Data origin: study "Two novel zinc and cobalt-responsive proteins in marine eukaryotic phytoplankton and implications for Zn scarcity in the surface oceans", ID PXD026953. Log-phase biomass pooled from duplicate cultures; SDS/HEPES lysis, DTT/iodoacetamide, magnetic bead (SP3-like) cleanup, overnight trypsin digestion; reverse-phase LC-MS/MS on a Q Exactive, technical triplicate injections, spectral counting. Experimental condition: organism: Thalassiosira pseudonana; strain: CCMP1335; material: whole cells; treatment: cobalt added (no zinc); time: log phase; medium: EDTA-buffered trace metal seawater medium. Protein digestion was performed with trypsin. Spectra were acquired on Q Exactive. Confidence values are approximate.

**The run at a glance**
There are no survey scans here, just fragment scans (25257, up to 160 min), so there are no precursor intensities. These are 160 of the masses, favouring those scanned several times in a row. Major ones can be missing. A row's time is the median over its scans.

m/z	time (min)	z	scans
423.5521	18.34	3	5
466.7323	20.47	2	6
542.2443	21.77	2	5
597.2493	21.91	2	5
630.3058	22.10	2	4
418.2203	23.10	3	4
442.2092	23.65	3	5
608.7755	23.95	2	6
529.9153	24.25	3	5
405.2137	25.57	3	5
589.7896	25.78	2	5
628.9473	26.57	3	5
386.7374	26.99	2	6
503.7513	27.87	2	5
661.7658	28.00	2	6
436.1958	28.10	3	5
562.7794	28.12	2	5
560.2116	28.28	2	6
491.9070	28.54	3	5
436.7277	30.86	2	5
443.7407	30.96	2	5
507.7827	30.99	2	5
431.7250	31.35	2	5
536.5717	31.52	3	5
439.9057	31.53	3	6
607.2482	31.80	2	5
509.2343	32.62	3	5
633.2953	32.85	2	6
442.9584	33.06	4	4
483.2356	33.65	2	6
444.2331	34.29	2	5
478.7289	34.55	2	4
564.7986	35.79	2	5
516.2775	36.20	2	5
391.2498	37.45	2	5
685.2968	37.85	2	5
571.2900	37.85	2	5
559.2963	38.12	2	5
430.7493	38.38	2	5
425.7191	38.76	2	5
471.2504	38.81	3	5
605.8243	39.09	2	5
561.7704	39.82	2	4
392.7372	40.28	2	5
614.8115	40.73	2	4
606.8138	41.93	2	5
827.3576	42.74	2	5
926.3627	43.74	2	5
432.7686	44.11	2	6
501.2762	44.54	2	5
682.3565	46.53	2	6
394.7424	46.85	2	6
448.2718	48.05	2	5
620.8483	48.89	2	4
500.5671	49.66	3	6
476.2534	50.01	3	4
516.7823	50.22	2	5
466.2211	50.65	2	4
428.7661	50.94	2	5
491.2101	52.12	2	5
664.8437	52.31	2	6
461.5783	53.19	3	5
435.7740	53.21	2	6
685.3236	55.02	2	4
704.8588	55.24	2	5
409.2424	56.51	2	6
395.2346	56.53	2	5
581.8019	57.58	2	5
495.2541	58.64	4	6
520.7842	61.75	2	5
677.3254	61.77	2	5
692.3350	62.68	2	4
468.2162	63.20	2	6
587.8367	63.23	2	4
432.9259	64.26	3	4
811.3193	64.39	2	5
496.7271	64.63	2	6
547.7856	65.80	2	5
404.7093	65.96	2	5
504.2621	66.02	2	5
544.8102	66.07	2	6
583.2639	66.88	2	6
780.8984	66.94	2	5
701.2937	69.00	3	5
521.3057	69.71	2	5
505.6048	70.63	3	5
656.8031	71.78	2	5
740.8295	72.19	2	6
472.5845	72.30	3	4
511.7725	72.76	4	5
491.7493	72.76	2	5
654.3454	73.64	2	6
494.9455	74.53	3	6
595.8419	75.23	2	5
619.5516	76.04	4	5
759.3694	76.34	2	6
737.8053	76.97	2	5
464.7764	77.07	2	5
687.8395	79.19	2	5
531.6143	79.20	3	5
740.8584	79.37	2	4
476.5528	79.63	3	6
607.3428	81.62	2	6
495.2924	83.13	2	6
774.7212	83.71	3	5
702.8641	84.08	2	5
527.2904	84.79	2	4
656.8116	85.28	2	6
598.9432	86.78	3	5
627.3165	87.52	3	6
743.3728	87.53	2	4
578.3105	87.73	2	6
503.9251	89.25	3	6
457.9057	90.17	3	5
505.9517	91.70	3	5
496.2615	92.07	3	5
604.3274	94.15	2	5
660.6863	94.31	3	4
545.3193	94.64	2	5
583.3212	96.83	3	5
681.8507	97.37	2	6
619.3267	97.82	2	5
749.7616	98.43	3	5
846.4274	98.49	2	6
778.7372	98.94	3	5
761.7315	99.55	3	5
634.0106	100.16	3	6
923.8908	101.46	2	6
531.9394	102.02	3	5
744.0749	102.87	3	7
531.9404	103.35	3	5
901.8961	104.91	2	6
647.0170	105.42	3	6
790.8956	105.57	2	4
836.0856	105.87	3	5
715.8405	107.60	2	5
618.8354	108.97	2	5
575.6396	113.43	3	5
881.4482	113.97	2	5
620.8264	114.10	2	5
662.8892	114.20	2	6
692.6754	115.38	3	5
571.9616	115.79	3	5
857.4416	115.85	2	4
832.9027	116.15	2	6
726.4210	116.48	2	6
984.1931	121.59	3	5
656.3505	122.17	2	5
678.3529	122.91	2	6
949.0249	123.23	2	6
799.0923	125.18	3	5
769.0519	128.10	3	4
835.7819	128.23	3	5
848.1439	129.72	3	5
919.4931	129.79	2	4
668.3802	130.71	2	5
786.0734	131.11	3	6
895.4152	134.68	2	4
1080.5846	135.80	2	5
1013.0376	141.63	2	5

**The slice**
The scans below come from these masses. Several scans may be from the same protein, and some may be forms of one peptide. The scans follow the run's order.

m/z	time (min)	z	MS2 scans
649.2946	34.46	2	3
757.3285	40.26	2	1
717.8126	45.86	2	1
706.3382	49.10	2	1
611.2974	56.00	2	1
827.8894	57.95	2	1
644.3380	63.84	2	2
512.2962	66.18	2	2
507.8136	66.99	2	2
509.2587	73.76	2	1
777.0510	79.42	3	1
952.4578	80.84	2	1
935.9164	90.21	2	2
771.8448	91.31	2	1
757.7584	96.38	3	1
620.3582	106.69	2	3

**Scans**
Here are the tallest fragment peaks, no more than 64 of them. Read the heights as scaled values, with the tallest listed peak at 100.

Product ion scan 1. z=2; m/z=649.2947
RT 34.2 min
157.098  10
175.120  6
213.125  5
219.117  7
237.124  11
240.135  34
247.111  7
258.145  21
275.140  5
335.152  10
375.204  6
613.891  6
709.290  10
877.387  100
Annotation:
175.120: y1 +R
335.152: y2 +C(cam)
709.290: y6
877.387: y8 +PA
157.098: b2 +GV
258.145: b3 +T
240.135: b3-H2O
Hits:
#1 GVTYPASSAEC(cam)R: 99%
From: G-protein coupled receptors family 3 profile domain-containing protein (THAPSDRAFT_7830, B8C7M7, Thalassiosira pseudonana)

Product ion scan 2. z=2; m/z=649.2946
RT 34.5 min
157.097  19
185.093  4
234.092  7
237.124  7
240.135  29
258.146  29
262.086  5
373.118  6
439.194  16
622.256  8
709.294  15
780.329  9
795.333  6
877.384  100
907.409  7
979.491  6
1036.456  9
The same precursor as scan 1 and at about the same time. The peaks in common include that scan's b2, b3, y6 and y8.
Annotation:
622.256: y5
709.294: y6 +S
780.329: y7 +A
877.384: y8 +P
439.194: y8 2+
157.097: b2 +GV
258.146: b3 +T
240.135: b3-H2O
Hits:
#1 GVTYPASSAEC(cam)R: 99%
From: G-protein coupled receptors family 3 profile domain-containing protein (THAPSDRAFT_7830, B8C7M7, Thalassiosira pseudonana)

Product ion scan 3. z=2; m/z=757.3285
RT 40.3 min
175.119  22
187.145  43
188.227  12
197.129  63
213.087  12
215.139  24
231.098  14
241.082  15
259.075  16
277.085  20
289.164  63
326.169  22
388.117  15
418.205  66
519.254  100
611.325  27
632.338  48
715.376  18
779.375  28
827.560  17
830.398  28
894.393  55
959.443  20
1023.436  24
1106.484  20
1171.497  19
Annotation:
175.119: y1 +R
289.164: y2 +N
418.205: y3 +E
519.254: y4 +T
632.338: y5 +L
779.375: y6 +M(ox)
894.393: y7 +D
1023.436: y8 +E
215.139: b2 +LT
715.376: y6-CH4SO
830.398: y7-CH4SO
959.443: y8-CH4SO
1106.484: y9-CH4SO
197.129: b2-H2O
326.169: b3-H2O
187.145: a2
213.087: internal TE-H2O
231.098: internal TE
259.075: internal EM(ox)-H2O
277.085: internal EM(ox)
Hits:
#1 LTEM(ox)EDM(ox)LTENR: 99%
From: NADH dehydrogenase subunit 7 (nad7, Q3S278, Thalassiosira pseudonana)

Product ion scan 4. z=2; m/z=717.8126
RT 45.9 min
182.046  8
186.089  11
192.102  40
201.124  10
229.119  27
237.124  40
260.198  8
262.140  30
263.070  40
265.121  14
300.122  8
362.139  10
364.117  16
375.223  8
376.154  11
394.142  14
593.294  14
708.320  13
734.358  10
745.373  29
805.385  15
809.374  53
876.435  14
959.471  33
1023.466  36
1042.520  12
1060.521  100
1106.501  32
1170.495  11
Annotation:
262.140: y2 +DK
375.223: y3 +L
593.294: y5 +M(ox)A
708.320: y6 +D
809.374: y7 +T
1023.466: y9 +DV
1170.495: y10 +M(ox)
265.121: b2 +YT
745.373: y7-CH4SO
959.471: y9-CH4SO
1106.501: y10-CH4SO
394.142: b3-H2O
237.124: a2
362.139: internal M(ox)DV
364.117: internal TM(ox)D
Hits:
#1 YTM(ox)DVTDM(ox)ALDK: 99%
From: SAP domain-containing protein (THAPSDRAFT_3621, B8BYA7, Thalassiosira pseudonana)
Apparently also in the isolation window: IDM(ox)PSAASEEELK, charge 2, m/z 718.34; its peaks: b2 229.119, y2 260.198, b3 376.154, y6 734.358, y8 876.435, y10 1060.521

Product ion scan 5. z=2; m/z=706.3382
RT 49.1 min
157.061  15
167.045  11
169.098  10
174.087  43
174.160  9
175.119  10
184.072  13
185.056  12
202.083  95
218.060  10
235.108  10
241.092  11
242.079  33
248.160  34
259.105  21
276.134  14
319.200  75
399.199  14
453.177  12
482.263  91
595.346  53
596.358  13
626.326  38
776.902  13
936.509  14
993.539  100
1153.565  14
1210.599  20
Annotation:
248.160: y2 +TK
319.200: y3 +A
482.263: y4 +Y
595.346: y5 +L
936.509: y9
993.539: y10 +G
1153.565: y11 +C(cam)
1210.599: y12 +G
202.083: b2 +NS
259.105: b3 +G
184.072: b2-H2O
185.056: b2-NH3
241.092: b3-H2O
242.079: b3-NH3
174.087: a2
218.060: internal GC(cam)
235.108: internal YA
Hits:
#1 NSGC(cam)GGGNILYATK: 99%
From: Peptidase C1A papain C-terminal domain-containing protein (THAPS_264492, B5YLK0, Thalassiosira pseudonana)

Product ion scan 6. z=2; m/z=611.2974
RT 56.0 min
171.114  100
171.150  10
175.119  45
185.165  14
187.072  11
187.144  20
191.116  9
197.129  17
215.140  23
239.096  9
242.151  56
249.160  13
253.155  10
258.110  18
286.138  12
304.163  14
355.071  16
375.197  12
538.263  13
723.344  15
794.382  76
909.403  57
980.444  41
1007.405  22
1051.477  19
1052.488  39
Annotation:
175.119: y1 +R
304.163: y2 +E
375.197: y3 +A
538.263: y4 +Y
723.344: y6 +AN
794.382: y7 +A
909.403: y8 +D
980.444: y9 +A
1051.477: y10 +A
171.114: b2 +GL
242.151: b3 +A
187.072: internal AD
258.110: internal AAD
Hits:
#1 GLAADAANYAER: 99%
From: SCP domain-containing protein (THAPS_23416, B5YMN6, Thalassiosira pseudonana)

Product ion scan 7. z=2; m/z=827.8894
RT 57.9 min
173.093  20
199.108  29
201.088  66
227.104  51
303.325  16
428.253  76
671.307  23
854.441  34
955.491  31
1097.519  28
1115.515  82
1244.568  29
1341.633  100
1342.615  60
Annotation:
854.441: y7
955.491: y8 +T
1115.515: y9 +C(cam)
1244.568: y10 +E
1341.633: y11 +P
671.307: y11 2+
201.088: b2 +AE
1097.519: y9-H2O
173.093: a2
199.108: internal PE-CO
227.104: internal PE
Hits:
#1 AELPEC(cam)TSSQTLYR: 90%
From: LNR domain-containing protein (THAPSDRAFT_21411, B8BV55, Thalassiosira pseudonana)

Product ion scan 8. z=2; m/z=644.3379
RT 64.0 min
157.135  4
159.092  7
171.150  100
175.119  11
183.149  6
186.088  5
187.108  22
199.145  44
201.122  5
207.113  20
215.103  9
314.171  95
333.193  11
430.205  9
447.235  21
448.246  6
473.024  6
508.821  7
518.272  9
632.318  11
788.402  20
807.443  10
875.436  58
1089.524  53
Annotation:
333.193: y2 +WK
447.235: y3 +N
518.272: y4 +A
632.318: y5 +N
788.402: y7 +GV
875.436: y8 +S
1089.524: y10 +DV
199.145: b2 +VV
314.171: b3 +D
430.205: y3-NH3
171.150: a2
186.088: internal NA
187.108: internal VS
215.103: internal VD
159.092: imm(W)
Hits:
#1 VVDVSGVNANWK: 99%
From: SCP domain-containing protein (THAPS_23416, B5YMN6, Thalassiosira pseudonana)

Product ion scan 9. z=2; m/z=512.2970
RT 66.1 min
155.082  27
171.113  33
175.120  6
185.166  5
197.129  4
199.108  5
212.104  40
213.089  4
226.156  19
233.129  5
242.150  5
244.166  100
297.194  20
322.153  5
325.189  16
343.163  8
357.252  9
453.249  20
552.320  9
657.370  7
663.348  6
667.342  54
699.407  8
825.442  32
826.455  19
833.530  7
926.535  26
Annotation:
244.166: y2 +PK
357.252: y3 +I
699.407: y6 +QVD
926.535: y9 +GGL
155.082: b2 +PG
212.104: b3 +G
325.189: b4 +L
453.249: b5 +Q
552.320: b6 +V
667.342: b7 +D
226.156: y2-H2O
297.194: a4
171.113: internal GL
242.150: internal LQ
343.163: internal QVD
Hits:
#1 PGGLQVDIPK: 99%
From: NADH dehydrogenase subunit 7 (nad7, Q3S278, Thalassiosira pseudonana)

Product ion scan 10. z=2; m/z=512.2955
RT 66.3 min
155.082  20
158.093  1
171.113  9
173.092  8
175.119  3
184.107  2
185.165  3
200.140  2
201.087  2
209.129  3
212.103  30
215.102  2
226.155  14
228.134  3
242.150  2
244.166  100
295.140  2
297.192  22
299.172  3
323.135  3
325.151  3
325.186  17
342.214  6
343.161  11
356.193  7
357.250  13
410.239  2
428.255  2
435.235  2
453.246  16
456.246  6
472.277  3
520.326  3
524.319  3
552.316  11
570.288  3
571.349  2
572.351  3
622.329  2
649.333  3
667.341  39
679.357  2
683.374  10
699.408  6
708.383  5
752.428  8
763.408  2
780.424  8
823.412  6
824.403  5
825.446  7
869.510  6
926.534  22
The same precursor as scan 9 and at about the same time. Shared peaks include scan 9's b4, b5, b6, b7, y2, y3, y6 and y9.
Annotation:
244.166: y2 +PK
357.250: y3 +I
472.277: y4 +D
571.349: y5 +V
699.408: y6 +Q
869.510: y8 +GL
926.534: y9 +G
155.082: b2 +PG
212.103: b3 +G
325.186: b4 +L
453.246: b5 +Q
552.316: b6 +V
667.341: b7 +D
780.424: b8 +I
226.155: y2-H2O
435.235: b5-H2O
649.333: b7-H2O
184.107: a3
297.192: a4
524.319: a6
752.428: a8
171.113: internal GL
200.140: internal QV-CO
215.102: internal VD
228.134: internal QV
242.150: internal LQ
299.172: internal GLQ
343.161: internal QVD
356.193: internal GGLQ
456.246: internal LQVD
Hits:
#1 PGGLQVDIPK: 99%
From: NADH dehydrogenase subunit 7 (nad7, Q3S278, Thalassiosira pseudonana)

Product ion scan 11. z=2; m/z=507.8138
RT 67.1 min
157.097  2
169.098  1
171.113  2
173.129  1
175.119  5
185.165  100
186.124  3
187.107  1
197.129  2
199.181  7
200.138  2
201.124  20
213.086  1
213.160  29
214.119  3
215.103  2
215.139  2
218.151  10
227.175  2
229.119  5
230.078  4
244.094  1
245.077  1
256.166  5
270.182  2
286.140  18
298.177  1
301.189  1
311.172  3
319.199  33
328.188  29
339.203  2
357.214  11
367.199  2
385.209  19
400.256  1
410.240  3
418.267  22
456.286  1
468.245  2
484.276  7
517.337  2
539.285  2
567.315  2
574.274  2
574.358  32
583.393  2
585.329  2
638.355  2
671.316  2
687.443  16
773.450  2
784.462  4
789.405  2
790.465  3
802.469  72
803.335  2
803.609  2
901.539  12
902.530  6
Annotation:
218.151: y2 +AK
319.199: y3 +T
418.267: y4 +V
517.337: y5 +V
574.358: y6 +G
687.443: y7 +I
802.469: y8 +D
901.539: y9 +V
213.160: b2 +LV
328.188: b3 +D
200.138: y2-H2O
201.124: y2-NH3
301.189: y3-H2O
400.256: y4-H2O
784.462: y8-H2O
185.165: a2
157.097: internal GV
171.113: internal IG
187.107: internal VD-CO
215.103: internal VD
229.119: internal DI
256.166: internal GVV
270.182: internal IGV
286.140: internal DIG
357.214: internal GVVT
385.209: internal VDIG
Hits:
#1 LVDIGVVTAK: 99%
From: NADH dehydrogenase subunit 7 (nad7, Q3S278, Thalassiosira pseudonana)

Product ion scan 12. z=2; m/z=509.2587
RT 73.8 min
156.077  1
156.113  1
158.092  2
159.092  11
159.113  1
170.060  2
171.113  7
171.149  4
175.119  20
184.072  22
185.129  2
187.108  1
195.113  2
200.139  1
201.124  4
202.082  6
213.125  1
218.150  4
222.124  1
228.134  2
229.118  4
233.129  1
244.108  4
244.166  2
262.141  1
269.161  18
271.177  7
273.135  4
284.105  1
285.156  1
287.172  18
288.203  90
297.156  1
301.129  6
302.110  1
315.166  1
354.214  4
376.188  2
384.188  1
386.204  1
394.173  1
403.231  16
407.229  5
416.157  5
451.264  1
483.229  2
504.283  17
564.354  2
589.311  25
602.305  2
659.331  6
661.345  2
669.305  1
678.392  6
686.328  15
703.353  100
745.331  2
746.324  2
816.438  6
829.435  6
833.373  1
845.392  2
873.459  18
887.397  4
Annotation:
175.119: y1 +R
288.203: y2 +L
403.231: y3 +D
589.311: y4 +W
703.353: y5 +N
816.438: y6 +I
873.459: y7 +G
202.082: b3 +GSG
315.166: b4 +I
158.092: y1-NH3
271.177: y2-NH3
386.204: y3-NH3
686.328: y5-NH3
184.072: b3-H2O
297.156: b4-H2O
287.172: a4
171.113: internal GI
200.139: internal IN-CO
201.124: internal DL-CO
228.134: internal IN
229.118: internal DL
273.135: internal NW-CO
285.156: internal GIN
301.129: internal NW
416.157: internal NWD
159.092: imm(W)
Hits:
#1 GSGINWDLR: 99%
From: NADH dehydrogenase subunit 7 (nad7, Q3S278, Thalassiosira pseudonana)

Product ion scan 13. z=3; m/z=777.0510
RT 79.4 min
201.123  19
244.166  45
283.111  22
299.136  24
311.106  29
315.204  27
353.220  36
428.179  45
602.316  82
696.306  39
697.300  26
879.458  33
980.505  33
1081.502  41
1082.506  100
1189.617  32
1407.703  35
Annotation:
244.166: y2 +PK
315.204: y3 +A
602.316: y6 +GTE
311.106: b2 +M(ox)Y
696.306: b6
283.111: a2
299.136: internal PSN
428.179: internal PSNE
Hits:
#1 M(ox)YTQGVIIPSNETYIGTEAPK at M+1: 80%
#2 M(ox)YTQGVIIPSN(deam)ETYIGTEAPK: 10%
A deamidated peptide is hard to tell from a heavier isotope of the unmodified one.
From: NADH dehydrogenase subunit 7 (nad7, Q3S278, Thalassiosira pseudonana)

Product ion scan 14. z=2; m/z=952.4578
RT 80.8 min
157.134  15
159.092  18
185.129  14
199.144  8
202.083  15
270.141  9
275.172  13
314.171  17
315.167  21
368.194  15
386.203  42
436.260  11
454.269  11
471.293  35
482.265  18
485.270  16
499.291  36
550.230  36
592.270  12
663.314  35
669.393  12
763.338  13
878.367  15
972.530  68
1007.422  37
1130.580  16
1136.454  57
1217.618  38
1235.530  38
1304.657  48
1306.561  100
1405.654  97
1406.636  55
Annotation:
275.172: y3 +GAK
550.230: y5 +C(cam)D
763.338: y7 +NV
878.367: y8 +D
1007.422: y9 +E
1136.454: y10 +E
1235.530: y11 +V
1306.561: y12 +A
185.129: b2 +AL
386.203: b4 +SN
499.291: b5 +I
669.393: b7 +VA
368.194: b4-H2O
482.265: b5-NH3
157.134: a2
471.293: a5
202.083: internal SN
315.167: internal LSN
Hits:
#1 ALSNIVAVEEDNVC(cam)DGAK: 99%
From: Delta carbonic anhydrase (deltaCA, W8VUA7, Thalassiosira pseudonana)

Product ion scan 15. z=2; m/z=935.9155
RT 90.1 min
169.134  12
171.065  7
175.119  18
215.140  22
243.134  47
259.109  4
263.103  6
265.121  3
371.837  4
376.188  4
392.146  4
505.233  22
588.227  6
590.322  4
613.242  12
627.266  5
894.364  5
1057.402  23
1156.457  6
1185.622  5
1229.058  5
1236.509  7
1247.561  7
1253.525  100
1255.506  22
Annotation:
175.119: y1 +R
613.242: y4 +C(cam)YD
1057.402: y9
1253.525: y11 +PV
627.266: y11 2+
243.134: b2 +LE
505.233: b4 +FD
1236.509: y11-NH3
215.140: a2
263.103: internal FD
376.188: internal FDI
392.146: internal EFD
Hits:
#1 LEFDIPVGTNGDC(cam)YDR: 90%
From: NADH dehydrogenase subunit 7 (nad7, Q3S278, Thalassiosira pseudonana)

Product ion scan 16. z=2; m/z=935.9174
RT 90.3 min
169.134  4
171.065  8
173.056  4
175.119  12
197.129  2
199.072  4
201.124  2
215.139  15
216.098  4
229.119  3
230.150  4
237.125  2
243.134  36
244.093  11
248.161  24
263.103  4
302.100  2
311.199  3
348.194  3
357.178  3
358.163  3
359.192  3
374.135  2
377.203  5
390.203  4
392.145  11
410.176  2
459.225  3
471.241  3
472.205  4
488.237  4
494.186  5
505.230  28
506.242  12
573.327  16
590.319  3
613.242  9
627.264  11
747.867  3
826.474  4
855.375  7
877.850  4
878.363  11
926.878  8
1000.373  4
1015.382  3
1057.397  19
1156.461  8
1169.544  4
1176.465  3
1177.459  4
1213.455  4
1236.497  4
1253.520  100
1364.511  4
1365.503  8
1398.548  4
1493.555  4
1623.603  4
Same precursor as scan 15 and at about the same time. Shared peaks include scan 15's b2, b4, y1, y4, y9, y11 and y11 2+.
Annotation:
175.119: y1 +R
613.242: y4 +C(cam)YD
1000.373: y8
1057.397: y9 +G
1156.461: y10 +V
1253.520: y11 +P
627.264: y11 2+
243.134: b2 +LE
390.203: b3 +F
505.230: b4 +D
1236.497: y11-NH3
215.139: a2
169.134: internal PV-CO
173.056: internal GD
197.129: internal PV
201.124: internal DI-CO
216.098: internal TN
229.119: internal DI
263.103: internal FD
374.135: internal EFD-H2O
392.145: internal EFD
Hits:
#1 LEFDIPVGTNGDC(cam)YDR: 99%
From: NADH dehydrogenase subunit 7 (nad7, Q3S278, Thalassiosira pseudonana)

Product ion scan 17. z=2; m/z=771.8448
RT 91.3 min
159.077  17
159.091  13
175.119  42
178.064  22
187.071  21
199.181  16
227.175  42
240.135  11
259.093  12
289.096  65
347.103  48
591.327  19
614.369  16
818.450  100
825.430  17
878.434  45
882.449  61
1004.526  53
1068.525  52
Annotation:
175.119: y1 +R
591.327: y5
825.430: y7 +FS
882.449: y8 +G
1068.525: y9 +W
187.071: b2 +DA
347.103: b3 +C(cam)
818.450: y8-CH4SO
1004.526: y9-CH4SO
159.077: a2
289.096: internal C(cam)Q
159.091: imm(W)
Hits:
#1 DAC(cam)QWGFSGVM(ox)LR: 99%
From: NADH dehydrogenase subunit 7 (nad7, Q3S278, Thalassiosira pseudonana)

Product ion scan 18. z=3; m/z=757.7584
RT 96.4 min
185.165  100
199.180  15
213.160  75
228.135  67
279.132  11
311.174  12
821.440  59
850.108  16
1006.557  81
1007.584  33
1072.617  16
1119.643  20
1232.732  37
Annotation:
821.440: y7
1006.557: y9 +GK
1119.643: y10 +I
1232.732: y11 +L
213.160: b2 +VL
185.165: a2
Hits:
#1 VLLANNDGEILIGKPYLDSVK: 90%
From: Large ribosomal subunit protein bL21c (rpl21, A0T0V6, Thalassiosira pseudonana)

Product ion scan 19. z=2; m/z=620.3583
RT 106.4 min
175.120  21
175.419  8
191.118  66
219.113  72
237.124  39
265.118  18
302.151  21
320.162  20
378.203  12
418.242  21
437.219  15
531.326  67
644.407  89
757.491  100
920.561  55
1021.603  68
Annotation:
175.120: y1 +R
418.242: y4 +SGV
531.326: y5 +L
644.407: y6 +L
757.491: y7 +L
920.561: y8 +Y
1021.603: y9 +T
219.113: b2 +AF
320.162: b3 +T
302.151: b3-H2O
191.118: a2
237.124: internal TY-CO
265.118: internal TY
378.203: internal TYL
Hits:
#1 AFTYLLLSGVR: 99%
From: Cytochrome b-c1 complex subunit Rieske, mitochondrial (risp1, B8BX01, Thalassiosira pseudonana)

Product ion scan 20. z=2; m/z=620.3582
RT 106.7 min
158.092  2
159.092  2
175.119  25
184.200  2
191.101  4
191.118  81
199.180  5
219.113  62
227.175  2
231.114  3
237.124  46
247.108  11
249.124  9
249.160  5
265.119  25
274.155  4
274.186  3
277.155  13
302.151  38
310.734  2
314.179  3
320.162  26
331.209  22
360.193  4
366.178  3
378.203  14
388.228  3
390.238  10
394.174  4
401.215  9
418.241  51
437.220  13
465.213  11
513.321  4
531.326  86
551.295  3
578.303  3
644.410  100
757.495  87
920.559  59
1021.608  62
Same precursor as scan 19 and at about the same time. The peaks in common include scan 19's b3, y1, y4, y5, y6, y7, y8 and y9.
Annotation:
175.119: y1 +R
274.186: y2 +V
331.209: y3 +G
418.241: y4 +S
531.326: y5 +L
644.410: y6 +L
757.495: y7 +L
920.559: y8 +Y
1021.608: y9 +T
219.113: b2 +AF
320.162: b3 +T
158.092: y1-NH3
401.215: y4-NH3
513.321: y5-H2O
302.151: b3-H2O
465.213: b4-H2O
578.303: b5-H2O
191.118: a2
199.180: internal LL-CO
227.175: internal LL
231.114: internal FT-H2O
237.124: internal TY-CO
247.108: internal TY-H2O
249.124: internal FT
249.160: internal YL-CO
265.119: internal TY
277.155: internal YL
360.193: internal TYL-H2O
378.203: internal TYL
390.238: internal YLL
Hits:
#1 AFTYLLLSGVR: 99%
From: Cytochrome b-c1 complex subunit Rieske, mitochondrial (risp1, B8BX01, Thalassiosira pseudonana)

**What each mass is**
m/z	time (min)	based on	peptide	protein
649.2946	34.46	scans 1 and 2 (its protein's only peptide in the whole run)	GVTYPASSAEC(cam)R	G-protein coupled receptors family 3 profile domain-containing protein (B8C7M7) (rests on one peptide)
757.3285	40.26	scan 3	LTEM(ox)EDM(ox)LTENR	nad7
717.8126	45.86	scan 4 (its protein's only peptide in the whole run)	YTM(ox)DVTDM(ox)ALDK	SAP domain-containing protein (B8BYA7) (rests on one peptide)
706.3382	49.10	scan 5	NSGC(cam)GGGNILYATK	Peptidase C1A papain C-terminal domain-containing protein (B5YLK0)
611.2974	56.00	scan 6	GLAADAANYAER	SCP domain-containing protein (B5YMN6)
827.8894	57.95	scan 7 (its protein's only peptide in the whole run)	AELPEC(cam)TSSQTLYR	LNR domain-containing protein (B8BV55) (rests on one peptide)
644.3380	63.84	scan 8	VVDVSGVNANWK	SCP domain-containing protein (B5YMN6)
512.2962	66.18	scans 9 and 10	PGGLQVDIPK	nad7
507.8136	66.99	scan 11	LVDIGVVTAK	nad7
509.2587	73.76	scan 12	GSGINWDLR	nad7
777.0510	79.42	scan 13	M(ox)YTQGVIIPSNETYIGTEAPK at M+1 (uncertain)	nad7
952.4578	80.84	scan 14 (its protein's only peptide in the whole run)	ALSNIVAVEEDNVC(cam)DGAK	deltaCA (rests on one peptide)
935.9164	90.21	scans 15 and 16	LEFDIPVGTNGDC(cam)YDR	nad7
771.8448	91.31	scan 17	DAC(cam)QWGFSGVM(ox)LR	nad7
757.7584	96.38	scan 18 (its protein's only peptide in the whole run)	VLLANNDGEILIGKPYLDSVK	rpl21 (rests on one peptide)
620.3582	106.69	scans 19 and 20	AFTYLLLSGVR	risp1

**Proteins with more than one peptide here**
- Scans 3, 9, 10, 11, 12, 13, 15, 16 and 17: 7 peptides of NADH dehydrogenase subunit 7 (nad7, Q3S278, Thalassiosira pseudonana). These scans cover residues 164-173, 190-201, 207-238, 249-264 and 319-339 of its 398 residues.
- Scans 6 and 8: 2 peptides of SCP domain-containing protein (THAPS_23416, B5YMN6, Thalassiosira pseudonana). These scans cover residues 298-309 and 501-512 of its 653 residues.